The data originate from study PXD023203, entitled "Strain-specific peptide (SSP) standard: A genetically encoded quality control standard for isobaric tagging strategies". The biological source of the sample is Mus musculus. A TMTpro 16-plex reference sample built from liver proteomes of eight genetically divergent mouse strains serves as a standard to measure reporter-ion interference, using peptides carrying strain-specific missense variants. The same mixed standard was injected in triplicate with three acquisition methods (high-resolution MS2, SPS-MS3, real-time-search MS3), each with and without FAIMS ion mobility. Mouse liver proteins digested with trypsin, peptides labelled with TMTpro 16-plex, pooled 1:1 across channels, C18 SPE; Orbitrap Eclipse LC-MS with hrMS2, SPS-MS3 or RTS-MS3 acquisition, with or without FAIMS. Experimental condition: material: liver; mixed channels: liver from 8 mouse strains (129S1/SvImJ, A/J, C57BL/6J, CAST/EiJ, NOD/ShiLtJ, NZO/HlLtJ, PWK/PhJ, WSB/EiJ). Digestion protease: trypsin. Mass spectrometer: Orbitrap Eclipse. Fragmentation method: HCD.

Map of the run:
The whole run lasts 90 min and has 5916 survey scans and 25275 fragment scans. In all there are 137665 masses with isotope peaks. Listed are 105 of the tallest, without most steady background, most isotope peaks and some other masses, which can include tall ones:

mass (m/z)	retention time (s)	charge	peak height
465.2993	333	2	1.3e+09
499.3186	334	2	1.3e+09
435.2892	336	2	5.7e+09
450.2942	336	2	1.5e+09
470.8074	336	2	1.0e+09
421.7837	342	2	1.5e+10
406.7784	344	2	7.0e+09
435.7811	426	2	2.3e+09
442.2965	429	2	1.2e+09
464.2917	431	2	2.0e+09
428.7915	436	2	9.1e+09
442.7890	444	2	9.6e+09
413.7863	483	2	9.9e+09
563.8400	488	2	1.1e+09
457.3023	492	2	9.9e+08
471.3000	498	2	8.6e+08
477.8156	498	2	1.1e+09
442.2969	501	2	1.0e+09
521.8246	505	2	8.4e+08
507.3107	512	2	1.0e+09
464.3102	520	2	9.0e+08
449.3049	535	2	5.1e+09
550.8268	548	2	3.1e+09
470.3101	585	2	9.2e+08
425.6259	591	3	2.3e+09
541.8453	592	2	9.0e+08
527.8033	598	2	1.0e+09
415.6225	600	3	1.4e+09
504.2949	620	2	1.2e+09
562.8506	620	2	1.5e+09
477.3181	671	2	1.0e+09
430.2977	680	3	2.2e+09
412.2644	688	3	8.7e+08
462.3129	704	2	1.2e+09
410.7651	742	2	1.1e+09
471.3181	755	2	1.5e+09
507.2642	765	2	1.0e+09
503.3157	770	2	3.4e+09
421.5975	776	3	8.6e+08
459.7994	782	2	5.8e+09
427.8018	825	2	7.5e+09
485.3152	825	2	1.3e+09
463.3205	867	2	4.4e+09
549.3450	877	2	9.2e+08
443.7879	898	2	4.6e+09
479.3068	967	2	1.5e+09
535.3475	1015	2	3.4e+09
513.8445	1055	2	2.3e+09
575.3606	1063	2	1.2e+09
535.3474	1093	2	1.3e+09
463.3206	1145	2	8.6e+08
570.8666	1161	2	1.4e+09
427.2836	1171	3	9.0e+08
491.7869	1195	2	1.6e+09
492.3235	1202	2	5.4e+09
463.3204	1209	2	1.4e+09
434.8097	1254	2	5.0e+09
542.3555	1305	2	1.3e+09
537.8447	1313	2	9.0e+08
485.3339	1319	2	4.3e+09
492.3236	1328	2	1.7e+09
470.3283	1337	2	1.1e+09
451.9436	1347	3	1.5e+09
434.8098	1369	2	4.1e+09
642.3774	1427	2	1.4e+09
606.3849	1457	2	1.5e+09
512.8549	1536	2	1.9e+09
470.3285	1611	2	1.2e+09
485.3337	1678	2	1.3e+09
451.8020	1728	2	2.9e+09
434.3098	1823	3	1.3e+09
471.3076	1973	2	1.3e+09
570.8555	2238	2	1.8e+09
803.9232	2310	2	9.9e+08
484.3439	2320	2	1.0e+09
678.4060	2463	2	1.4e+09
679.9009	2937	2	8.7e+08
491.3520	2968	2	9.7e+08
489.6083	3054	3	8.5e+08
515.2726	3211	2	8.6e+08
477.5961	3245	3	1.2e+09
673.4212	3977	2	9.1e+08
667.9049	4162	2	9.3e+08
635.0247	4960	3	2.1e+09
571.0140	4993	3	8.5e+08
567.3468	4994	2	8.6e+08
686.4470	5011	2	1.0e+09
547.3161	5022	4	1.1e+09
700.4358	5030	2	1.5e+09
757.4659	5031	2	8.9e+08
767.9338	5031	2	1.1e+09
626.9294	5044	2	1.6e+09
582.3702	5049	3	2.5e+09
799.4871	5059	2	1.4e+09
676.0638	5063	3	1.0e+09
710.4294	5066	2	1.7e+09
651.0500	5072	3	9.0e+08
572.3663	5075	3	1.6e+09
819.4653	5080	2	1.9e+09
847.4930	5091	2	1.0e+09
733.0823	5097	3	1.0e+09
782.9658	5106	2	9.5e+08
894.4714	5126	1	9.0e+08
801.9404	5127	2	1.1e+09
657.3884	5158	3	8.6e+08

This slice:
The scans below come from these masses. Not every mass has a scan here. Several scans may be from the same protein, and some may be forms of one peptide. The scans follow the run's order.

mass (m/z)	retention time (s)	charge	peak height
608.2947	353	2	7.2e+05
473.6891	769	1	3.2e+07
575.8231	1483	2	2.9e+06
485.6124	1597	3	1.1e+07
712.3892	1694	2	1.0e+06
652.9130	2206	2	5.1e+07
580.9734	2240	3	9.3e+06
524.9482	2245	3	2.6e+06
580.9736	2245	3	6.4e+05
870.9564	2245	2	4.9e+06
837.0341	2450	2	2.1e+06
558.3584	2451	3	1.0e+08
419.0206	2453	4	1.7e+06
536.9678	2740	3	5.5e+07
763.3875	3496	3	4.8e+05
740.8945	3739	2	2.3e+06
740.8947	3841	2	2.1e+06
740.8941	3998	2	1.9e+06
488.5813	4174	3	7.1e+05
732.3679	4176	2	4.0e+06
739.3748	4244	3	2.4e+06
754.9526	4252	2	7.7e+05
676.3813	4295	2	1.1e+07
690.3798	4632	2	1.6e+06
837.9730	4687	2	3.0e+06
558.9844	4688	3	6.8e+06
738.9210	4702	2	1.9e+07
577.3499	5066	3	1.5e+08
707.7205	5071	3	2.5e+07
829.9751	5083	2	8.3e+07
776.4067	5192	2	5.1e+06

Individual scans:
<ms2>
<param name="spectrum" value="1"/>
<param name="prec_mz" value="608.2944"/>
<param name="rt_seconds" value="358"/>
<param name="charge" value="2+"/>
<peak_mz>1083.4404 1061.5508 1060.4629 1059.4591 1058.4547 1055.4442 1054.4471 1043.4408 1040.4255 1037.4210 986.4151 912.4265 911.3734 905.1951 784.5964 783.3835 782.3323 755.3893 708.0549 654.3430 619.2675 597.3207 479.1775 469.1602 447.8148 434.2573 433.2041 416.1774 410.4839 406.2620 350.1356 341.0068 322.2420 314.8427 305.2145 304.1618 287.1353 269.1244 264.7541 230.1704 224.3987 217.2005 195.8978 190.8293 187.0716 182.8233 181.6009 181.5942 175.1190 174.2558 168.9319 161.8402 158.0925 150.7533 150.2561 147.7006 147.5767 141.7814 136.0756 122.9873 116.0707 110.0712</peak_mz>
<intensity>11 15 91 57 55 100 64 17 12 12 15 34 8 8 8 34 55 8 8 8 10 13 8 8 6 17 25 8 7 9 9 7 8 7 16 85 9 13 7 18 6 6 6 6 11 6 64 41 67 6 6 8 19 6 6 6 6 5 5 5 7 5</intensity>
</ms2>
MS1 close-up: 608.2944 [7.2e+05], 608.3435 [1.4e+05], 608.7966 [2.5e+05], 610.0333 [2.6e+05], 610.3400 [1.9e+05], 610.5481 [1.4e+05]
Peak labels: 175.1190 is y1; 304.1618 is y2; 433.2041 is y3; 619.2675 is y5; 782.3323 is y6; 434.2573 is b1; 597.3207 is b2; 654.3430 is b3; 783.3835 is b4; 912.4265 is b5; 158.0925 is y1-NH3; 287.1353 is y2-NH3; 416.1774 is y3-NH3; 406.2620 is a1; 755.3893 is a4; 350.1356 is internal YGE; 479.1775 is internal YGEE; 136.0756 is imm(Y); 305.2145 is cleaved tag
Putative peptide: (+304.21)-EYGEEER
Assignment confidence: 0.99
Lower-ranked matches: none in contention
Source protein: DnaJ homolog subfamily C member 25 (Dnajc25, A2ALW5)

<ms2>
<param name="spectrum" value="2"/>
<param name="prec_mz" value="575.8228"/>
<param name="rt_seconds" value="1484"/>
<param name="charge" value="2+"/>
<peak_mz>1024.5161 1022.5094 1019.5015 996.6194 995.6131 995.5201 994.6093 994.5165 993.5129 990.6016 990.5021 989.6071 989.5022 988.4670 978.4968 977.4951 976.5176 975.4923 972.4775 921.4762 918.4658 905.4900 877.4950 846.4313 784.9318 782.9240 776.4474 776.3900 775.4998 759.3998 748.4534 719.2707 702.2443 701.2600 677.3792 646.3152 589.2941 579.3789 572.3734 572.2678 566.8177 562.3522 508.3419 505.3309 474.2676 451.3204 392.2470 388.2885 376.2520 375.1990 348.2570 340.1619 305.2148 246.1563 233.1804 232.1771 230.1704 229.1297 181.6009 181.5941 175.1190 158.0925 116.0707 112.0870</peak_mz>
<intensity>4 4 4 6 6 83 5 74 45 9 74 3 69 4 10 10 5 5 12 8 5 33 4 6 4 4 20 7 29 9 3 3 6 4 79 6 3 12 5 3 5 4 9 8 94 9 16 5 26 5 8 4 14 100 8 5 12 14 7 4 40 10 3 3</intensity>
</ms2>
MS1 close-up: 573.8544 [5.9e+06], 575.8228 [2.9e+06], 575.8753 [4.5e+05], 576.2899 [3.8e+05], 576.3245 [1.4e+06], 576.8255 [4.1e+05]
Peak labels: 175.1190 is y1; 246.1563 is y2; 375.1990 is y3; 474.2676 is y4; 589.2941 is y5; 646.3152 is y6; 759.3998 is y7; 392.2470 is b1; 505.3309 is b2; 562.3522 is b3; 677.3792 is b4; 776.4474 is b5; 905.4900 is b6; 158.0925 is y1-NH3; 229.1297 is y2-NH3; 572.2678 is y5-NH3; 748.4534 is a5; 877.4950 is a6; 566.8177 is precursor-H2O++; 112.0870 is imm(R-NH3); 305.2148 is cleaved tag
Putative peptide: (+304.21)-SLGDVEAR
Assignment confidence: 0.99
Lower-ranked matches: none in contention
Source protein: Keratin, type I cytoskeletal 18 (Krt18, P05784) (or a close relative)

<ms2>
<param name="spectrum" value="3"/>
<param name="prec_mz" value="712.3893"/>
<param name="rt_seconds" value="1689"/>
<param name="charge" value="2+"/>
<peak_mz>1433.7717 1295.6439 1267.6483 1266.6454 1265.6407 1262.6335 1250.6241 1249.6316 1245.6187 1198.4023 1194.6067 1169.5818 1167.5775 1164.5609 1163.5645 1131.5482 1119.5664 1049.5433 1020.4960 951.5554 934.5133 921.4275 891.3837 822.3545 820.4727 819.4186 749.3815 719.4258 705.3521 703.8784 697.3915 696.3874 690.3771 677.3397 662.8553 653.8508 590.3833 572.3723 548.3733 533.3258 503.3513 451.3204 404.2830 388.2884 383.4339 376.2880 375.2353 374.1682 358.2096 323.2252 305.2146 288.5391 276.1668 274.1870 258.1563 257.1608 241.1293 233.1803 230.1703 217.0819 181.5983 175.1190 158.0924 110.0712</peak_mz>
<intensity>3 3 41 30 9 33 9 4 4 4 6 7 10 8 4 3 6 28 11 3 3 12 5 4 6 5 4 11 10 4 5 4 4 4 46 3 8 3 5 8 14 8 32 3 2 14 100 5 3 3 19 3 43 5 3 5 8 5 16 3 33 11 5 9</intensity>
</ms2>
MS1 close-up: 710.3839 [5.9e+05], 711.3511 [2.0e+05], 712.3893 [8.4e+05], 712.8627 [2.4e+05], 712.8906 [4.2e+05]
Peak labels: 274.1870 is y2; 375.2353 is y3; 705.3521 is y6; 921.4275 is y8; 1020.4960 is y9; 404.2830 is b1; 503.3513 is b2; 590.3833 is b3; 719.4258 is b4; 820.4727 is b5; 934.5133 is b6; 1049.5433 is b7; 653.8508 is b9++; 257.1608 is y2-NH3; 358.2096 is y3-NH3; 572.3723 is b3-H2O; 376.2880 is a1; 703.8784 is precursor-NH3++; 305.2146 is cleaved tag
Putative peptide: (+304.21)-VVSETNDTRV
Assignment confidence: 0.99
Lower-ranked matches: none in contention
Source protein: Keratin, type I cytoskeletal 18 (Krt18, P05784) (or a close relative)

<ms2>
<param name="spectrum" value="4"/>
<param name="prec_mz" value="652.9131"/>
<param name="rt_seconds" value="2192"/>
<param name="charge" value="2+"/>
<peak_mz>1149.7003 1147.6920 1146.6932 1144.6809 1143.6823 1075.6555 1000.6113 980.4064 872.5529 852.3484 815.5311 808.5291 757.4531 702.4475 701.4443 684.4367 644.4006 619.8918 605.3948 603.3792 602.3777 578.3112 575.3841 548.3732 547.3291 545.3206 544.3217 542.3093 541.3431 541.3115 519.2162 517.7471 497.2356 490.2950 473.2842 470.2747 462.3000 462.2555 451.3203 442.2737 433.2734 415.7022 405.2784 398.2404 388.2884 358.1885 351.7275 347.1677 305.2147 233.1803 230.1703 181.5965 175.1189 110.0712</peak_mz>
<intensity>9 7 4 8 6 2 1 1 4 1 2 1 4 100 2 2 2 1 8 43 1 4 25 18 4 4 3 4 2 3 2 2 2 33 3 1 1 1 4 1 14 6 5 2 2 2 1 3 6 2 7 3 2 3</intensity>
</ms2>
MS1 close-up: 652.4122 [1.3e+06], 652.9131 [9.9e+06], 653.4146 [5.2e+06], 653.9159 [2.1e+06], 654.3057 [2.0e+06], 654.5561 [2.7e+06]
Peak labels: 451.3203 is y1; 548.3732 is y2; 605.3948 is y3; 702.4475 is y4; 351.7275 is y4++; 815.5311 is y5; 872.5529 is y6; 433.2734 is b1; 490.2950 is b2; 603.3792 is b3; 757.4531 is b5; 684.4367 is y4-H2O; 405.2784 is a1; 462.3000 is a2; 575.3841 is a3; 644.4006 is precursor-NH3++; 305.2147 is cleaved tag
Putative peptide: (+304.21)-QGLPGPK(+304.21)
Assignment confidence: 0.50
Lower-ranked matches: (+304.21)-QGIPGPK(+304.21) (0.50)
Leucine and isoleucine cannot be told apart here.
Source protein: Cytochrome P450 3A11 (Cyp3a11, Q64459) (or a close relative)

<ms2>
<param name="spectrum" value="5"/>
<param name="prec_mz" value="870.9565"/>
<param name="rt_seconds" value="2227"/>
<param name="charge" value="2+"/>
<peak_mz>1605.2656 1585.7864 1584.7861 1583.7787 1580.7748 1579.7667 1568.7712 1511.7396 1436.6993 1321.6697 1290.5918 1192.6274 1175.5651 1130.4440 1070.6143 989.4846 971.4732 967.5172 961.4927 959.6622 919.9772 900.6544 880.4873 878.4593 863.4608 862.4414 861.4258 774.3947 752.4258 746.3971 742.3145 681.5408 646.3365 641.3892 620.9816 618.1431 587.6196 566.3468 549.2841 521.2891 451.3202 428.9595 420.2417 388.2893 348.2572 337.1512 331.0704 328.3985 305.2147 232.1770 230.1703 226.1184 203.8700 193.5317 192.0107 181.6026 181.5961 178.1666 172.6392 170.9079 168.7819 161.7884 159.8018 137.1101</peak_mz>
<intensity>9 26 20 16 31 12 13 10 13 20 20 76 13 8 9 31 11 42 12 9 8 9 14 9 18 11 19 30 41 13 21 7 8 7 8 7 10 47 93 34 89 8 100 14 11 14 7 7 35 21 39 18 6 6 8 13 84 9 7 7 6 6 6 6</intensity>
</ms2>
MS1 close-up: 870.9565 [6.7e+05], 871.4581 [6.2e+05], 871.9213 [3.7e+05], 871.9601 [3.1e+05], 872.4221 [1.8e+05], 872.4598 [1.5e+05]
Peak labels: 451.3202 is y1; 566.3468 is y2; 752.4258 is y3; 880.4873 is y4; 967.5172 is y5; 1192.6274 is y7; 1321.6697 is y8; 420.2417 is b1; 549.2841 is b2; 646.3365 is b3; 774.3947 is b4; 861.4258 is b5; 989.4846 is b6; 1175.5651 is b7; 1290.5918 is b8; 863.4608 is y4-NH3; 971.4732 is b6-H2O; 521.2891 is a2; 746.3971 is a4; 961.4927 is a6; 862.4414 is precursor-NH3++; 226.1184 is internal PQ; 742.3145 is internal PQSQWD; 305.2147 is cleaved tag
Putative peptide: (+304.21)-DEPQSQWDK(+304.21)
Assignment confidence: 0.99
Lower-ranked matches: none in contention
Source protein: Apolipoprotein A-I (Apoa1, Q00623)

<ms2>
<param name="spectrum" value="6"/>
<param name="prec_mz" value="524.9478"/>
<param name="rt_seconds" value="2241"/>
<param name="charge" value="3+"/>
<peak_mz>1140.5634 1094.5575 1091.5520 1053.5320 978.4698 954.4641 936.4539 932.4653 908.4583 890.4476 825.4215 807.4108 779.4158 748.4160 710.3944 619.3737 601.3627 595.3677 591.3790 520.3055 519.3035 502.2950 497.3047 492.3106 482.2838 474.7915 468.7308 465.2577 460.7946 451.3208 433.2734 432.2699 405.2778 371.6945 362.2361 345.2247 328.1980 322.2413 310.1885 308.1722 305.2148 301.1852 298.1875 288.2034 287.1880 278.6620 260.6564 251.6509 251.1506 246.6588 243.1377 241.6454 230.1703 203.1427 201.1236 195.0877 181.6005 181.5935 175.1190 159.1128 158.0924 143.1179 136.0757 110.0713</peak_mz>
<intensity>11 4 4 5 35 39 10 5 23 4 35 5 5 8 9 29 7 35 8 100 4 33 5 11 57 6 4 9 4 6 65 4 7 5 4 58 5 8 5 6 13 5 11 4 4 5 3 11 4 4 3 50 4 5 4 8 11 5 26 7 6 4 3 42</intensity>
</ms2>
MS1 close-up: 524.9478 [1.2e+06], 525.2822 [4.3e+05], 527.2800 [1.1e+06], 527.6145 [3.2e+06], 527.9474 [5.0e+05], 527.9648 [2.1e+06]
Peak labels: 175.1190 is y1; 288.2034 is y2; 345.2247 is y3; 482.2838 is y4; 241.6454 is y4++; 595.3677 is y5; 298.1875 is y5++; 710.3944 is y6; 825.4215 is y7; 954.4641 is y8; 1053.5320 is y9; 1140.5634 is y10; 433.2734 is b1; 520.3055 is b2; 619.3737 is b3; 748.4160 is b4; 978.4698 is b6; 1091.5520 is b7; 158.0924 is y1-NH3; 328.1980 is y3-NH3; 465.2577 is y4-NH3; 807.4108 is y7-H2O; 936.4539 is y8-H2O; 468.7308 is y8-H2O++; 502.2950 is b2-H2O; 601.3627 is b3-H2O; 405.2778 is a1; 492.3106 is a2; 591.3790 is a3; 195.0877 is internal HG; 251.1506 is internal IH; 308.1722 is internal IHG; 110.0713 is imm(H); 305.2148 is cleaved tag
Putative peptide: (+304.21)-QSVES(+27.99)DIHGLR
Assignment confidence: 0.90
Lower-ranked matches: none in contention
Source protein: Keratin, type I cytoskeletal 18 (Krt18, P05784) (or a close relative)

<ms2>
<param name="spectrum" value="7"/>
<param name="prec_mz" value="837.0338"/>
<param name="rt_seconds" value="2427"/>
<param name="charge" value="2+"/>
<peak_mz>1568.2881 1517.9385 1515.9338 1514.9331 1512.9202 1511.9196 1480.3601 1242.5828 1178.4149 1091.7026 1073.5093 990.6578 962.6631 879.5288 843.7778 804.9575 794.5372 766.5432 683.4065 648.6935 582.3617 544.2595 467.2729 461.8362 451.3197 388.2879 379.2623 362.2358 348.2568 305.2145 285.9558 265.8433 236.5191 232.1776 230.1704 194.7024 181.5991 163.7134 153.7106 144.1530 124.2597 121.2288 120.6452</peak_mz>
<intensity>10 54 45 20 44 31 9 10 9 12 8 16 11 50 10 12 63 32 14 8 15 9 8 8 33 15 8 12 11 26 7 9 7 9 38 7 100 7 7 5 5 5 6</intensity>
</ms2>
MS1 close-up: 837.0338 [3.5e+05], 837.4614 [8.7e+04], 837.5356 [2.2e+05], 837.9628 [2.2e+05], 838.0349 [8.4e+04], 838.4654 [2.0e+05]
Peak labels: 451.3197 is y1; 582.3617 is y2; 683.4065 is y3; 879.5288 is y5; 362.2358 is b1; 794.5372 is b2; 990.6578 is b4; 1091.7026 is b5; 766.5432 is a2; 962.6631 is a4; 305.2145 is cleaved tag
Putative peptide: (+304.21)-GK(+304.21)PVTMK(+304.21)
Assignment confidence: 0.99
Lower-ranked matches: none in contention
Source protein: Cytochrome P450 3A11 (Cyp3a11, Q64459) (or a close relative)

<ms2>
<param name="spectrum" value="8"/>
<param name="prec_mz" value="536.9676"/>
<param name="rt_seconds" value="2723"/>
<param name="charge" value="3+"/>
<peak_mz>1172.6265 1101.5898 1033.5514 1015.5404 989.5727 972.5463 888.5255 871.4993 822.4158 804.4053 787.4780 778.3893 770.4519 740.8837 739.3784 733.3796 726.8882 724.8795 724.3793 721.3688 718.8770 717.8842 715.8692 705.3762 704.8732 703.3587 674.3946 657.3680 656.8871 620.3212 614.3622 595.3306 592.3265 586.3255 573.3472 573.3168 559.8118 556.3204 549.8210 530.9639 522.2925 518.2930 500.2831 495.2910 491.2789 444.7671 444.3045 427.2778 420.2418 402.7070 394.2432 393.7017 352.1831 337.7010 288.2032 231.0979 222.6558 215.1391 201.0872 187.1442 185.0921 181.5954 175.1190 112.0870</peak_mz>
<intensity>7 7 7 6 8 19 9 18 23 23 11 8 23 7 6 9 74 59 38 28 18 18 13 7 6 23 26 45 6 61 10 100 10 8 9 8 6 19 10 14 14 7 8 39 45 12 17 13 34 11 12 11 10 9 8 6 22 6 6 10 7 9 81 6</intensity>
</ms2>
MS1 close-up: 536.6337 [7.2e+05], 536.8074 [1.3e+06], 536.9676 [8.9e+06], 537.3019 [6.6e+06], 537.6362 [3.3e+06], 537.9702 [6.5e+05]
Peak labels: 175.1190 is y1; 444.3045 is y3; 222.6558 is y3++; 573.3472 is y4; 674.3946 is y5; 337.7010 is y5++; 787.4780 is y6; 394.2432 is y6++; 888.5255 is y7; 444.7671 is y7++; 989.5727 is y8; 495.2910 is y8++; 559.8118 is y9++; 595.3306 is y10++; 420.2418 is b1; 491.2789 is b2; 620.3212 is b3; 721.3688 is b4; 822.4158 is b5; 427.2778 is y3-NH3; 556.3204 is y4-NH3; 657.3680 is y5-NH3; 770.4519 is y6-NH3; 871.4993 is y7-NH3; 972.5463 is y8-NH3; 1101.5898 is y9-NH3; 1172.6265 is y10-NH3; 586.3255 is y10-H2O++; 703.3587 is b4-H2O; 804.4053 is b5-H2O; 592.3265 is a3; 530.9639 is precursor-H2O+++; 187.1442 is internal TL-CO; 201.0872 is internal AE; 215.1391 is internal TL; 231.0979 is internal ET; 500.2831 is internal TELR; 112.0870 is imm(R-NH3)
Putative peptide: (+304.21)-DAETTLTELRR
Assignment confidence: 0.99
Lower-ranked matches: none in contention
Source protein: Keratin, type I cytoskeletal 18 (Krt18, P05784) (or a close relative)

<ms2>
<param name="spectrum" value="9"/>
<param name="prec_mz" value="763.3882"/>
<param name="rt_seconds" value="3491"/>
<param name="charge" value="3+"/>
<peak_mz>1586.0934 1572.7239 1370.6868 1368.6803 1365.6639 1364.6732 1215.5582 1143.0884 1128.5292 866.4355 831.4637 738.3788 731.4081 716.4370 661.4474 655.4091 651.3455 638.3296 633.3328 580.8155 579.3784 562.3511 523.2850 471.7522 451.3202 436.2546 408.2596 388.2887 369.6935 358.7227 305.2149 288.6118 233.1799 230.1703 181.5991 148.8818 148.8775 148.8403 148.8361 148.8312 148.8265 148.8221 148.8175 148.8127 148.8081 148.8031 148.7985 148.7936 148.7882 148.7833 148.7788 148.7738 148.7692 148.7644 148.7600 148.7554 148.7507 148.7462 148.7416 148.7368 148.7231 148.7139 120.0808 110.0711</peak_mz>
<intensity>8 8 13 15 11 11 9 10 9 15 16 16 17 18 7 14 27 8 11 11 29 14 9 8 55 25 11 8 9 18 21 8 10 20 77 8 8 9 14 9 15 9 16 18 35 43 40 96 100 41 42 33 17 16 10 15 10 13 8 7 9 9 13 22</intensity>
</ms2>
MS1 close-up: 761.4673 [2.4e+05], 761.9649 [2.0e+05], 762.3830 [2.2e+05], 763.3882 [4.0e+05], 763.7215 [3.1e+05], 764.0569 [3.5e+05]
Peak labels: 451.3202 is y1; 579.3784 is y2; 716.4370 is y3; 358.7227 is y3++; 831.4637 is y4; 580.8155 is y7++; 638.3296 is y8++; 436.2546 is b1; 523.2850 is b2; 651.3455 is b3; 738.3788 is b4; 866.4355 is b5; 1128.5292 is b7; 1215.5582 is b8; 1572.7239 is b11; 562.3511 is y2-NH3; 471.7522 is y5-H2O++; 633.3328 is b3-H2O; 408.2596 is a1; 110.0711 is imm(H); 120.0808 is imm(F); 305.2149 is cleaved tag
Putative peptide: (+304.21)-MSQSQFDSLEDHQK(+304.21)
Assignment confidence: 0.99
Lower-ranked matches: none in contention
Source protein: DnaJ homolog subfamily C member 25 (Dnajc25, A2ALW5)

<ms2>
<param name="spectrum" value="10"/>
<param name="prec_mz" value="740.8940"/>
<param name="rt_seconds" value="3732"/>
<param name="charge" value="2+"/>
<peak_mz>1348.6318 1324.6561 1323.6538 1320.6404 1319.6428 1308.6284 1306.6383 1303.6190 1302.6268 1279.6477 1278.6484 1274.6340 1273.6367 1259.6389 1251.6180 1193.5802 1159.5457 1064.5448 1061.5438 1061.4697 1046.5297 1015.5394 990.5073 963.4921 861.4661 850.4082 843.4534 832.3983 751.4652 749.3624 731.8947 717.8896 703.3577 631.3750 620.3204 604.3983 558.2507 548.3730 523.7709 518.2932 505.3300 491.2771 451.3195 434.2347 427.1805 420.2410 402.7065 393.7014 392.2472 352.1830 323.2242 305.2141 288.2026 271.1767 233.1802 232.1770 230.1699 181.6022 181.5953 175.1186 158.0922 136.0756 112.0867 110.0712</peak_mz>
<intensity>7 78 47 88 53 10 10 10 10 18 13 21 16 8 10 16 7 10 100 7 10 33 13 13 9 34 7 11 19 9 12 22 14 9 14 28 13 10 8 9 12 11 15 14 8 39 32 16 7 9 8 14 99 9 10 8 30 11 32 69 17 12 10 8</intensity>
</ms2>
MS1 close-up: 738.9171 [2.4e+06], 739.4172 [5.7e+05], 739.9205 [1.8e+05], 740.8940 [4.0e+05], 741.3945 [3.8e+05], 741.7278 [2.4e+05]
Compared with scan 8, this peptide measures about 128.11 Da lighter. The peaks in common include scan 8's b1, b2, b3 and y1. Moved by the same mass: scan 8's y8 to 861.4661 (y7 here).
Peak labels: 175.1186 is y1; 288.2026 is y2; 518.2932 is y4; 631.3750 is y5; 861.4661 is y7; 990.5073 is y8; 1061.5438 is y9; 420.2410 is b1; 491.2771 is b2; 620.3204 is b3; 749.3624 is b4; 850.4082 is b5; 963.4921 is b6; 1064.5448 is b7; 1193.5802 is b8; 158.0922 is y1-NH3; 271.1767 is y2-NH3; 843.4534 is y7-H2O; 832.3983 is b5-H2O; 1046.5297 is b7-H2O; 392.2472 is a1; 731.8947 is precursor-H2O++; 112.0867 is imm(R-NH3); 305.2141 is cleaved tag
Putative peptide: (+304.21)-DAET(+27.99)TLTELR
Assignment confidence: 0.60
Lower-ranked matches: (+304.21)-DAETT(+27.99)LTELR (0.30)
These differ only in where the modification sits.
Source protein: Keratin, type I cytoskeletal 18 (Krt18, P05784) (or a close relative)

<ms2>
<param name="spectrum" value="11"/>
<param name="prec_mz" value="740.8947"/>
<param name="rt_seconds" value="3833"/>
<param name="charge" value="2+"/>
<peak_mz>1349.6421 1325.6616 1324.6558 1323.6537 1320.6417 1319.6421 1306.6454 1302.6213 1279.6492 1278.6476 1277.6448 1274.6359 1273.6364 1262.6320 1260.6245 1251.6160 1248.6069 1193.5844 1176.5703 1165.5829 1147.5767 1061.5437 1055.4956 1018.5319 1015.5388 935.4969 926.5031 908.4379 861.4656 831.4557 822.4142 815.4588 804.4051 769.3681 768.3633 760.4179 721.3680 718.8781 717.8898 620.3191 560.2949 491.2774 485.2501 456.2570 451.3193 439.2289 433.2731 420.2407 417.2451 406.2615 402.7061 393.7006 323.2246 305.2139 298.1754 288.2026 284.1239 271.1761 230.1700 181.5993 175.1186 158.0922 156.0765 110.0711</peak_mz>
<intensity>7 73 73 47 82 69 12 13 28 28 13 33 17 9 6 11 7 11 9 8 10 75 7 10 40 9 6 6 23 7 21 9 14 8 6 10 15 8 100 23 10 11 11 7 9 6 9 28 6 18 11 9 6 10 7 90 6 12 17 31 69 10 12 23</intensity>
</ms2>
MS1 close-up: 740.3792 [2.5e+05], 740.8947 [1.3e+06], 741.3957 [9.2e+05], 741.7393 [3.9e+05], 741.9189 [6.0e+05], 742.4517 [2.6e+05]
Relative to scan 8, the neutral mass is about 128.11 Da lighter. Recurring here: that scan's b1, b2, b3, b4, b5 and y1. Shifted by that mass: scan 8's y7 to 760.4179 (y6 here), y8 to 861.4656 (y7 here).
Peak labels: 175.1186 is y1; 288.2026 is y2; 417.2451 is y3; 760.4179 is y6; 861.4656 is y7; 1061.5437 is y9; 420.2407 is b1; 491.2774 is b2; 620.3191 is b3; 721.3680 is b4; 822.4142 is b5; 935.4969 is b6; 1193.5844 is b8; 158.0922 is y1-NH3; 271.1761 is y2-NH3; 804.4051 is b5-H2O; 1165.5829 is a8; 305.2139 is cleaved tag
Putative peptide: (+304.21)-DAETTLT(+27.99)ELR
Assignment confidence: 0.90
Lower-ranked matches: none in contention
Source protein: Keratin, type I cytoskeletal 18 (Krt18, P05784) (or a close relative)

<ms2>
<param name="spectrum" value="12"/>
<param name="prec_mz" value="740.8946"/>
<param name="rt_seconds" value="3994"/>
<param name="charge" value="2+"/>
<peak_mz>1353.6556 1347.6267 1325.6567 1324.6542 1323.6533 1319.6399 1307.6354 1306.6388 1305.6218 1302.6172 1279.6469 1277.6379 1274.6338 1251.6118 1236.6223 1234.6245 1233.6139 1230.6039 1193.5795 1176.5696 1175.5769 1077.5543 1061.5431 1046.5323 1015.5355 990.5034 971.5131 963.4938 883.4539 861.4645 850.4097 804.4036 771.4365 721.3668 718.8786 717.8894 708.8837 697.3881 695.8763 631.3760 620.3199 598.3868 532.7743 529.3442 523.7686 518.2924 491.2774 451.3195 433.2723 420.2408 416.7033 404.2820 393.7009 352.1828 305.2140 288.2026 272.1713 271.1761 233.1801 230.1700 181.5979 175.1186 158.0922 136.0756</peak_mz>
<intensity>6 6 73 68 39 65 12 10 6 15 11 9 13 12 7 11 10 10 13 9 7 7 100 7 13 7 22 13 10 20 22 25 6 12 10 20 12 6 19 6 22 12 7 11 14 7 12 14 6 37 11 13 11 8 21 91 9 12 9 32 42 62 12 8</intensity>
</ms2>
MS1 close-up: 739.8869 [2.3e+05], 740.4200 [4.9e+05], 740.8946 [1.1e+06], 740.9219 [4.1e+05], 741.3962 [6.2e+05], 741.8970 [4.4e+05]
The same precursor as scan 11, but 3 min later. A modification may sit on another residue here, which would move the fragments between the two sites. Recurring here: that scan's b2, b3, b4, b8, y1, y2, y7 and y9.
Peak labels: 175.1186 is y1; 288.2026 is y2; 518.2924 is y4; 631.3760 is y5; 861.4645 is y7; 990.5034 is y8; 1061.5431 is y9; 420.2408 is b1; 491.2774 is b2; 620.3199 is b3; 721.3668 is b4; 850.4097 is b5; 963.4938 is b6; 1193.5795 is b8; 158.0922 is y1-NH3; 271.1761 is y2-NH3; 1046.5323 is b7-H2O; 1175.5769 is b8-H2O; 305.2140 is cleaved tag; 1176.5696 is b8-H2O isotope
Putative peptide: (+304.21)-DAETT(+27.99)LTELR
Assignment confidence: 0.80
Lower-ranked matches: (+304.21)-DAET(+27.99)TLTELR (0.05)
These differ only in where the modification sits.
Source protein: Keratin, type I cytoskeletal 18 (Krt18, P05784) (or a close relative)

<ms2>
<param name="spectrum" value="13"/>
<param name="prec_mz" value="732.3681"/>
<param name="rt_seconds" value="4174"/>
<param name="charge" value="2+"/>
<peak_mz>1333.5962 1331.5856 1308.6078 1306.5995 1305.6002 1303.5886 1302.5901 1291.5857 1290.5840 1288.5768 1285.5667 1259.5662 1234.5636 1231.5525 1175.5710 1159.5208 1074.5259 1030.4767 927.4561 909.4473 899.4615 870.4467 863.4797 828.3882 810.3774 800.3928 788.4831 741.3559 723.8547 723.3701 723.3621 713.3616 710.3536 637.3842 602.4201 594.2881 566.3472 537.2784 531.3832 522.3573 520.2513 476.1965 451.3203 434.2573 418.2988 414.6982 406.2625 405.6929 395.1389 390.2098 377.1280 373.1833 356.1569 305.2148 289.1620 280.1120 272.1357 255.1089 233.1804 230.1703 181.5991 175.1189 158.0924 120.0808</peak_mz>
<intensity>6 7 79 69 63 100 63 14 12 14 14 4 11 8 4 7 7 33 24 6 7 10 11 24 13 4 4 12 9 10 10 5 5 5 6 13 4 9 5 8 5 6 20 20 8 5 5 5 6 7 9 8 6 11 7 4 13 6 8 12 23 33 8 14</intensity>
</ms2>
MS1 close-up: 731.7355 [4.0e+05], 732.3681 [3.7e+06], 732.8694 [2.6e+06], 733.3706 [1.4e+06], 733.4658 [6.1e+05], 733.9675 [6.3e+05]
Peak labels: 175.1189 is y1; 289.1620 is y2; 390.2098 is y3; 537.2784 is y4; 870.4467 is y7; 1030.4767 is y8; 434.2573 is b1; 594.2881 is b2; 741.3559 is b3; 828.3882 is b4; 927.4561 is b5; 1074.5259 is b6; 1175.5710 is b7; 158.0924 is y1-NH3; 272.1357 is y2-NH3; 373.1833 is y3-NH3; 520.2513 is y4-NH3; 810.3774 is b4-H2O; 909.4473 is b5-H2O; 406.2625 is a1; 713.3616 is a3; 800.3928 is a4; 899.4615 is a5; 723.3621 is precursor-H2O++; 723.8547 is precursor-NH3++; 377.1280 is internal C(+57.02)FS-H2O; 395.1389 is internal C(+57.02)FS; 120.0808 is imm(F); 305.2148 is cleaved tag
Putative peptide: (+304.21)-EC(+57.02)FSVFTNR
Assignment confidence: 0.99
Lower-ranked matches: none in contention
Source protein: Cytochrome P450 3A11 (Cyp3a11, Q64459) (or a close relative)

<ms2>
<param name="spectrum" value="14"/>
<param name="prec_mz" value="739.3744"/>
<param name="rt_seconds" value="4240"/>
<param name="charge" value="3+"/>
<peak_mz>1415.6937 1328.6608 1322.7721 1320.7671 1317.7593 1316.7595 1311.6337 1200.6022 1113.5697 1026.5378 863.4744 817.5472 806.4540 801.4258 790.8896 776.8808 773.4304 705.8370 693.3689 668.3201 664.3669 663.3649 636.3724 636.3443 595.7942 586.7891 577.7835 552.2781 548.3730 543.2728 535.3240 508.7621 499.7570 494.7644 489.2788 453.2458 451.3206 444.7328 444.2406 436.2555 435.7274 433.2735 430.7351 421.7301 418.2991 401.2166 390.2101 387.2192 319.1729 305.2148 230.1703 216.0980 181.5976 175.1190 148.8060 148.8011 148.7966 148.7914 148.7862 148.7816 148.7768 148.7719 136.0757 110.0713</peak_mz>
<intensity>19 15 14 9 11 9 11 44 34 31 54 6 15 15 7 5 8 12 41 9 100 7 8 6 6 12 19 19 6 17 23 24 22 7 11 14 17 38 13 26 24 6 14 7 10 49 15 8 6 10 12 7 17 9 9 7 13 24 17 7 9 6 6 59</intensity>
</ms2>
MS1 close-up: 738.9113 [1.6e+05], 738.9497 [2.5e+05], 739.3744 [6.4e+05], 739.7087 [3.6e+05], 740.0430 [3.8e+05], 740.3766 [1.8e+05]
Peak labels: 175.1190 is y1; 319.1729 is y3; 390.2101 is y4; 489.2788 is y5; 636.3443 is y6; 693.3689 is y7; 806.4540 is y8; 863.4744 is y9; 1026.5378 is y10; 1113.5697 is y11; 1200.6022 is y12; 1328.6608 is y13; 1415.6937 is y14; 776.8808 is y15++; 436.2555 is b1; 535.3240 is b2; 664.3669 is b3; 801.4258 is b4; 401.2166 is b4++; 444.7328 is b5++; 508.7621 is b6++; 552.2781 is b7++; 595.7942 is b8++; 705.8370 is b10++; 790.8896 is b12++; 1311.6337 is y13-NH3; 435.7274 is b5-H2O++; 499.7570 is b6-H2O++; 543.2728 is b7-H2O++; 586.7891 is b8-H2O++; 668.3201 is b9-H2O++; 636.3724 is a3; 773.4304 is a4; 216.0980 is internal SQ; 110.0713 is imm(H); 136.0757 is imm(Y); 305.2148 is cleaved tag
Putative peptide: (+304.21)-MVEHSQSSYGLGFVASGR
Assignment confidence: 0.99
Lower-ranked matches: none in contention
Source protein: Acyl-coenzyme A synthetase ACSM5, mitochondrial (Acsm5, Q8BGA8)

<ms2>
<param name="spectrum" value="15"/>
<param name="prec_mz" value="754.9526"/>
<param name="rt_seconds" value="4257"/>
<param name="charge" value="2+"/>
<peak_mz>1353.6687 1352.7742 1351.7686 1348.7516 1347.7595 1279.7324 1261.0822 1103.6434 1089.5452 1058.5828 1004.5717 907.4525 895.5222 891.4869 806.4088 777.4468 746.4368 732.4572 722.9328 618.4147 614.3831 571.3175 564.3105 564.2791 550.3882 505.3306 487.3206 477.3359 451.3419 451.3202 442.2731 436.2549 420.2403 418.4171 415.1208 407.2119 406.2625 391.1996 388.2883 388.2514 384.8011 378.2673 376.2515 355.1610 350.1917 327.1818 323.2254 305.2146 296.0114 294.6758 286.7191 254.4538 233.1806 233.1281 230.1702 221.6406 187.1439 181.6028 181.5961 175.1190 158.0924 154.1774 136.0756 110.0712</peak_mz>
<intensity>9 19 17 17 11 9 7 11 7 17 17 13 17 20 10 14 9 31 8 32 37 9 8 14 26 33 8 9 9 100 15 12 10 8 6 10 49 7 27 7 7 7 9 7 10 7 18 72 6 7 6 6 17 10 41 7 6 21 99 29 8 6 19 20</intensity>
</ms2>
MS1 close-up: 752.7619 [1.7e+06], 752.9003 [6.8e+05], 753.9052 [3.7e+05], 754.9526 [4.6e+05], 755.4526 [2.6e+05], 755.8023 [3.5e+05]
Peak labels: 451.3202 is y1; 614.3831 is y2; 777.4468 is y3; 891.4869 is y4; 1004.5717 is y5; 1103.6434 is y6; 406.2625 is b1; 505.3306 is b2; 618.4147 is b3; 732.4572 is b4; 895.5222 is b5; 1058.5828 is b6; 487.3206 is b2-H2O; 378.2673 is a1; 477.3359 is a2; 746.4368 is precursor-NH3++; 391.1996 is internal LNY; 136.0756 is imm(Y); 305.2146 is cleaved tag
Putative peptide: (+304.21)-TVLNYYK(+304.21)
Assignment confidence: 0.99
Lower-ranked matches: none in contention
Source protein: Cytochrome P450 3A11 (Cyp3a11, Q64459) (or a close relative)

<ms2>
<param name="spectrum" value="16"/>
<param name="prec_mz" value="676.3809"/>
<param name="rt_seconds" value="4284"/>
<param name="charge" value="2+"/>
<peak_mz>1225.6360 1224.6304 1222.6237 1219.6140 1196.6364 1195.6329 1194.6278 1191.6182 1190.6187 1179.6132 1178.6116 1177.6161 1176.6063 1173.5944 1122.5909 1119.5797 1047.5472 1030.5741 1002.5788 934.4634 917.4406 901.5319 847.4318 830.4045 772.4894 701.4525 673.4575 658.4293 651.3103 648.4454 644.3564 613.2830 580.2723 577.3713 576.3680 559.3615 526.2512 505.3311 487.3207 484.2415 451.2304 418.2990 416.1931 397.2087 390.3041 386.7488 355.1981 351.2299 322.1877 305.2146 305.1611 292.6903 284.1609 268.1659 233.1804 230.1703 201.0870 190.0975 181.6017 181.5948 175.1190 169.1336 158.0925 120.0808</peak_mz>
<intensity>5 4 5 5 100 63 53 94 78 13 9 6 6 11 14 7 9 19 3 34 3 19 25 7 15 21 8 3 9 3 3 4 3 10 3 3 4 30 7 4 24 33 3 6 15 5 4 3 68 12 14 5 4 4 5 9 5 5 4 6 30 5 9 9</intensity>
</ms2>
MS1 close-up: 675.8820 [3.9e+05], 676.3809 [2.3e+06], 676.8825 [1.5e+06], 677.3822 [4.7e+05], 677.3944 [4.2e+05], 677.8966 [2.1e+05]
Peak labels: 175.1190 is y1; 322.1877 is y2; 451.2304 is y3; 580.2723 is y4; 651.3103 is y5; 847.4318 is y7; 934.4634 is y8; 418.2990 is b1; 505.3311 is b2; 701.4525 is b4; 772.4894 is b5; 901.5319 is b6; 1030.5741 is b7; 158.0925 is y1-NH3; 305.1611 is y2-NH3; 830.4045 is y7-NH3; 917.4406 is y8-NH3; 487.3207 is b2-H2O; 390.3041 is a1; 673.4575 is a4; 1002.5788 is a7; 268.1659 is internal PVA; 284.1609 is internal SPV; 355.1981 is internal SPVA; 397.2087 is internal PVAE; 526.2512 is internal PVAEE; 120.0808 is imm(F); 305.2146 is cleaved tag
Putative peptide: (+304.21)-LSPVAEEFR
Assignment confidence: 0.99
Lower-ranked matches: none in contention
Source protein: Apolipoprotein A-I (Apoa1, Q00623)

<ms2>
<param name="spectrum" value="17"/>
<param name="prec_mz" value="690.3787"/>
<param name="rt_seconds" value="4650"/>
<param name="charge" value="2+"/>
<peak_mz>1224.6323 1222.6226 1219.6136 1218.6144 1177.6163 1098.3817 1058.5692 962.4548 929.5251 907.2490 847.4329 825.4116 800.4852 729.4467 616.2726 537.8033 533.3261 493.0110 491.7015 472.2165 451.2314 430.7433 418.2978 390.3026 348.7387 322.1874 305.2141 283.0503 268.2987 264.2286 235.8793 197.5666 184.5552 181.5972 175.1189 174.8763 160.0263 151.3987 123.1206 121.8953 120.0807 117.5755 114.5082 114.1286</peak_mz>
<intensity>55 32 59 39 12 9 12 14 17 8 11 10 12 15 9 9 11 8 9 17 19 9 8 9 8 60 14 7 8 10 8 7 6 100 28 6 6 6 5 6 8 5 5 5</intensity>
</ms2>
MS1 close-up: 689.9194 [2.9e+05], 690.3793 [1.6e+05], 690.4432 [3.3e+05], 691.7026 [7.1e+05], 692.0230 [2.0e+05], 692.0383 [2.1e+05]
Against scan 16, the neutral mass is about 28.00 Da heavier. Recurring here: scan 16's b1, y1, y2, y3 and y7. Moved by the same mass: scan 16's b2 to 533.3261, b4 to 729.4467, b5 to 800.4852, b6 to 929.5251, b7 to 1058.5692.
Peak labels: 175.1189 is y1; 322.1874 is y2; 451.2314 is y3; 847.4329 is y7; 962.4548 is y8; 418.2978 is b1; 533.3261 is b2; 729.4467 is b4; 800.4852 is b5; 929.5251 is b6; 1058.5692 is b7; 390.3026 is a1; 120.0807 is imm(F); 305.2141 is cleaved tag
Putative peptide: (+304.21)-LS(+27.99)PVAEEFR
Assignment confidence: 0.90
Lower-ranked matches: none in contention
Source protein: Apolipoprotein A-I (Apoa1, Q00623)

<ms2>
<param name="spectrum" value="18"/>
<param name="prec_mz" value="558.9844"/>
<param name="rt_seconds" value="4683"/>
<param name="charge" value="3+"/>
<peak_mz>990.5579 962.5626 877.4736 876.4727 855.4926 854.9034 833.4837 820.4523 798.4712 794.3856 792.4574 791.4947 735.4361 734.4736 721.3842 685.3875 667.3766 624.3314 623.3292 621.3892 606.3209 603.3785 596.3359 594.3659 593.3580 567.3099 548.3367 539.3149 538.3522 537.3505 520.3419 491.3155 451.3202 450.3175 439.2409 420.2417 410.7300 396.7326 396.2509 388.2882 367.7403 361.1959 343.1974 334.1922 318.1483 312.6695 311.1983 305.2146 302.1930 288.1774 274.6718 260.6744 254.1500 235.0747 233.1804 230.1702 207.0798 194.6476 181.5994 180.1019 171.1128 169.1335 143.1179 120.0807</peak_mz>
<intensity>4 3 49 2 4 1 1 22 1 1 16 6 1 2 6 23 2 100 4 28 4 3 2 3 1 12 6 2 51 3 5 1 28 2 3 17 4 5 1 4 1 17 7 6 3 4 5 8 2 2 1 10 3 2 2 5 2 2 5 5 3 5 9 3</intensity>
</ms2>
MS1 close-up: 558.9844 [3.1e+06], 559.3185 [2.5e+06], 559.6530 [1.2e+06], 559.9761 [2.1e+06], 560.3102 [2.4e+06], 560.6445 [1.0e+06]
Peak labels: 451.3202 is y1; 538.3522 is y2; 685.3875 is y3; 343.1974 is y3++; 798.4712 is y4; 855.4926 is y5; 420.2417 is b1; 567.3099 is b2; 624.3314 is b3; 721.3842 is b4; 820.4523 is b5; 877.4736 is b6; 990.5579 is b7; 520.3419 is y2-H2O; 260.6744 is y2-H2O++; 621.3892 is y3-CH4SO; 667.3766 is y3-H2O; 311.1983 is y3-CH4SO++; 334.1922 is y3-H2O++; 734.4736 is y4-CH4SO; 791.4947 is y5-CH4SO; 606.3209 is b3-H2O; 539.3149 is a2; 596.3359 is a3; 792.4574 is a5; 962.5626 is a7; 143.1179 is internal GI-CO; 171.1128 is internal GI; 207.0798 is internal M(+15.99)S-CO; 235.0747 is internal M(+15.99)S; 254.1500 is internal GPV; 318.1483 is internal GIM(+15.99); 120.0807 is imm(F); 305.2146 is cleaved tag
Putative peptide: (+304.21)-DFGPVGIM(+15.99)SK(+304.21)
Assignment confidence: 0.99
Lower-ranked matches: none in contention
Source protein: Cytochrome P450 3A11 (Cyp3a11, Q64459)

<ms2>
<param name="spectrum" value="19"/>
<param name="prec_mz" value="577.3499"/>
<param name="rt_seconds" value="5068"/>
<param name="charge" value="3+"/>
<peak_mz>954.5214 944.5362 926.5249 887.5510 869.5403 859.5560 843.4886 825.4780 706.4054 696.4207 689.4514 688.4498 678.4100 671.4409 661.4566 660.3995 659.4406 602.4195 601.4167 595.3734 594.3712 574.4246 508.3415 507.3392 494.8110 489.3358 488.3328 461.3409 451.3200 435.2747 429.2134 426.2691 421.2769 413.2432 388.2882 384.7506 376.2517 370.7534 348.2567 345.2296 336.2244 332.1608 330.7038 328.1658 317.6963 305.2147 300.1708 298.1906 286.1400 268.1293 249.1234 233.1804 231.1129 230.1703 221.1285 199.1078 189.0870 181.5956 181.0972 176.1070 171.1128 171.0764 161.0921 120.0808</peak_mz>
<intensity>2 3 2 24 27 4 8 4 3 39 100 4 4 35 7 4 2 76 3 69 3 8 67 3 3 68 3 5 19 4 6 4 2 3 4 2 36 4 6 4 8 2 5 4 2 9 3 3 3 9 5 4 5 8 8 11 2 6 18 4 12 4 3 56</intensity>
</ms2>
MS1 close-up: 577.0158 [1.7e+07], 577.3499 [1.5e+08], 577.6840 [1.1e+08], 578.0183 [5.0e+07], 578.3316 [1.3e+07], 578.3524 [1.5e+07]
Peak labels: 451.3200 is y1; 508.3415 is y2; 595.3734 is y3; 298.1906 is y3++; 696.4207 is y4; 843.4886 is y5; 944.5362 is y6; 376.2517 is b1; 489.3358 is b2; 602.4195 is b3; 689.4514 is b4; 887.5510 is b6; 678.4100 is y4-H2O; 825.4780 is y5-H2O; 413.2432 is y5-H2O++; 926.5249 is y6-H2O; 671.4409 is b4-H2O; 869.5403 is b6-H2O; 348.2567 is a1; 461.3409 is a2; 574.4246 is a3; 661.4566 is a4; 859.5560 is a6; 161.0921 is internal TS-CO; 171.0764 is internal TS-H2O; 171.1128 is internal PT-CO; 181.0972 is internal PT-H2O; 189.0870 is internal TS; 199.1078 is internal PT; 221.1285 is internal TF-CO; 231.1129 is internal TF-H2O; 249.1234 is internal TF; 268.1293 is internal SPT-H2O; 286.1400 is internal SPT; 120.0808 is imm(F); 305.2147 is cleaved tag
Putative peptide: (+304.21)-ALLSPTFTSGK(+304.21)
Assignment confidence: 0.99
Lower-ranked matches: none in contention
Source protein: Cytochrome P450 3A11 (Cyp3a11, Q64459) (or a close relative)

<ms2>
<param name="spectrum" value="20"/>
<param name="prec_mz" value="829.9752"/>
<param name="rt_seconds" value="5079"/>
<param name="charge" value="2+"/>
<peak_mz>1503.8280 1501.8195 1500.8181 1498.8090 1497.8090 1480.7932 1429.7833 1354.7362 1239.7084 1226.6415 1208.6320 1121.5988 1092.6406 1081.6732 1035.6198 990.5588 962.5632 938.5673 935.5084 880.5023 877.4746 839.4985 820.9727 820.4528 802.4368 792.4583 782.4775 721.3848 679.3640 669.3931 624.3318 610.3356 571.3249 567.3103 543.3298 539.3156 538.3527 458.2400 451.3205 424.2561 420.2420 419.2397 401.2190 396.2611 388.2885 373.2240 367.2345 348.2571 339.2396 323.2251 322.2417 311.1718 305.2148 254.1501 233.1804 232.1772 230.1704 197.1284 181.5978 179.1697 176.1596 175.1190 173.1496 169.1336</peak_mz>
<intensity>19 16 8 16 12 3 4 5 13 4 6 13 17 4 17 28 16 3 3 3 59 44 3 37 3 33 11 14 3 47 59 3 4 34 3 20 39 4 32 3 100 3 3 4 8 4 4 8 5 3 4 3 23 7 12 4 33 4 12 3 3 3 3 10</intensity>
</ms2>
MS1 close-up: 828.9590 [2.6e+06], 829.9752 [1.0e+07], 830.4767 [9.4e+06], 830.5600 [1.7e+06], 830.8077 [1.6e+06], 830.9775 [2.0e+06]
Against scan 18, this peptide measures about 16.00 Da lighter. Shared peaks include scan 18's b2, b3, b4, b5, b6, b7, y1 and y2. Shifted by that mass: scan 18's y3 to 669.3931, y4 to 782.4775, y5 to 839.4985.
Peak labels: 451.3205 is y1; 538.3527 is y2; 669.3931 is y3; 782.4775 is y4; 839.4985 is y5; 938.5673 is y6; 1035.6198 is y7; 1092.6406 is y8; 1239.7084 is y9; 420.2420 is b1; 567.3103 is b2; 624.3318 is b3; 721.3848 is b4; 820.4528 is b5; 877.4746 is b6; 990.5588 is b7; 1121.5988 is b8; 1208.6320 is b9; 802.4368 is b5-H2O; 539.3156 is a2; 792.4583 is a5; 962.5632 is a7; 820.9727 is precursor-H2O++; 169.1336 is internal PV-CO; 197.1284 is internal PV; 254.1501 is internal GPV; 311.1718 is internal GPVG; 367.2345 is internal PVGI; 401.2190 is internal FGPV; 305.2148 is cleaved tag
Putative peptide: (+304.21)-DFGPVGIMSK(+304.21)
Assignment confidence: 0.99
Lower-ranked matches: none in contention
Source protein: Cytochrome P450 3A11 (Cyp3a11, Q64459)

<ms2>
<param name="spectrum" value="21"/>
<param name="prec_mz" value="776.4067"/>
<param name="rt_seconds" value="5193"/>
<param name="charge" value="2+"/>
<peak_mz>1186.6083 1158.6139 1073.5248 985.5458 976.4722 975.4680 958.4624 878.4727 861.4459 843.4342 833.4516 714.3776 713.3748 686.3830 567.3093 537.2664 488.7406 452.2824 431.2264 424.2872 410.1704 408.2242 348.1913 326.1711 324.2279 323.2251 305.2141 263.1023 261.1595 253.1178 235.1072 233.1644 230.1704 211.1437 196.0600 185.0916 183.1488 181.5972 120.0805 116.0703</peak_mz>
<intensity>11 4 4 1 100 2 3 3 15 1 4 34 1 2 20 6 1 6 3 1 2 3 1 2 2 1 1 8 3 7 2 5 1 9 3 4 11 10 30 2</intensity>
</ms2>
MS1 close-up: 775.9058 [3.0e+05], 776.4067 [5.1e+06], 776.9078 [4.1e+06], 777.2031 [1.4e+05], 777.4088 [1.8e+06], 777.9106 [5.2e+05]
Peak labels: 253.1178 is y2; 452.2824 is b1; 567.3093 is b2; 714.3776 is b3; 861.4459 is b4; 976.4722 is b5; 1073.5248 is b6; 1186.6083 is b7; 235.1072 is y2-H2O; 348.1913 is y3-H2O; 843.4342 is b4-H2O; 958.4624 is b5-H2O; 424.2872 is a1; 686.3830 is a3; 833.4516 is a4; 1158.6139 is a7; 183.1488 is internal PL-CO; 211.1437 is internal PL; 233.1644 is internal LF-CO; 261.1595 is internal LF; 263.1023 is internal DF; 324.2279 is internal PLL; 326.1711 is internal DPL; 410.1704 is internal DFF; 120.0805 is imm(F); 305.2141 is cleaved tag
Putative peptide: (+304.21)-FDFFDPLLFS
Assignment confidence: 0.99
Lower-ranked matches: none in contention
Source protein: Cytochrome P450 3A11 (Cyp3a11, Q64459)

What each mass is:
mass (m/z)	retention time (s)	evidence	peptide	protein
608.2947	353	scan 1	(+304.21)-EYGEEER	Dnajc25
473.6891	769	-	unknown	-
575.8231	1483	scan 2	(+304.21)-SLGDVEAR	Krt18 (or a close relative)
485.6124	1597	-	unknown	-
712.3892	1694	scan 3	(+304.21)-VVSETNDTRV	Krt18 (or a close relative)
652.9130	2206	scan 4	(+304.21)-QGLPGPK(+304.21) (I or L uncertain)	Cyp3a11 (or a close relative)
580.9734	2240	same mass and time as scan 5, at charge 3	(+304.21)-DEPQSQWDK(+304.21)	Apoa1
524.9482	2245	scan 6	(+304.21)-QSVES(+27.99)DIHGLR	Krt18 (or a close relative)
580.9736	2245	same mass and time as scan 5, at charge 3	(+304.21)-DEPQSQWDK(+304.21)	Apoa1
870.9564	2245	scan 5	(+304.21)-DEPQSQWDK(+304.21)	Apoa1
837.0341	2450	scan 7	(+304.21)-GK(+304.21)PVTMK(+304.21)	Cyp3a11 (or a close relative)
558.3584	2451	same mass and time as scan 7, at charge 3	(+304.21)-GK(+304.21)PVTMK(+304.21)	Cyp3a11 (or a close relative)
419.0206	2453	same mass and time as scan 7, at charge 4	(+304.21)-GK(+304.21)PVTMK(+304.21)	Cyp3a11 (or a close relative)
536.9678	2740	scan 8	(+304.21)-DAETTLTELRR	Krt18 (or a close relative)
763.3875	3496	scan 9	(+304.21)-MSQSQFDSLEDHQK(+304.21)	Dnajc25
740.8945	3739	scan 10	(+304.21)-DAET(+27.99)TLTELR (site uncertain)	Krt18 (or a close relative)
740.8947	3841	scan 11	(+304.21)-DAETTLT(+27.99)ELR	Krt18 (or a close relative)
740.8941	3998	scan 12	(+304.21)-DAETT(+27.99)LTELR (site uncertain)	Krt18 (or a close relative)
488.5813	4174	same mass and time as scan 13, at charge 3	(+304.21)-EC(+57.02)FSVFTNR	Cyp3a11 (or a close relative)
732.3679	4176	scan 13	(+304.21)-EC(+57.02)FSVFTNR	Cyp3a11 (or a close relative)
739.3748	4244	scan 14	(+304.21)-MVEHSQSSYGLGFVASGR	Acsm5
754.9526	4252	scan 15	(+304.21)-TVLNYYK(+304.21)	Cyp3a11 (or a close relative)
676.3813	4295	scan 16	(+304.21)-LSPVAEEFR	Apoa1
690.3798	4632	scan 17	(+304.21)-LS(+27.99)PVAEEFR	Apoa1
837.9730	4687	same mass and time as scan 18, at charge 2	(+304.21)-DFGPVGIM(+15.99)SK(+304.21)	Cyp3a11
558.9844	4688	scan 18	(+304.21)-DFGPVGIM(+15.99)SK(+304.21)	Cyp3a11
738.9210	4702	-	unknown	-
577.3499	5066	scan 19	(+304.21)-ALLSPTFTSGK(+304.21)	Cyp3a11 (or a close relative)
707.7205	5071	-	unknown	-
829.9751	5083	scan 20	(+304.21)-DFGPVGIMSK(+304.21)	Cyp3a11
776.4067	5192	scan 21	(+304.21)-FDFFDPLLFS	Cyp3a11

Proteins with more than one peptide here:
- Scans 1 and 9: 2 peptides of DnaJ homolog subfamily C member 25 (Dnajc25, A2ALW5). These scans cover residues 273-279 and 289-302 of its 357 residues.
- Scans 2, 3, 6, 8, 10, 11 and 12: 5 peptides of Keratin, type I cytoskeletal 18 (Krt18, P05784). These scans cover residues 169-179, 284-294, 316-323 and 411-420 of its 423 residues.
- Scans 4, 7, 13, 15, 18, 19, 20 and 21: 7 peptides of Cytochrome P450 3A11 (Cyp3a11, Q64459). These scans cover residues 36-42, 49-55, 97-105, 107-116, 131-141, 167-173 and 213-222 of its 504 residues. 5 of the peptides could also come from a close relative.
- Scans 5, 16 and 17: 2 peptides of Apolipoprotein A-I (Apoa1, Q00623). These scans cover residues 25-33 and 164-172 of its 264 residues.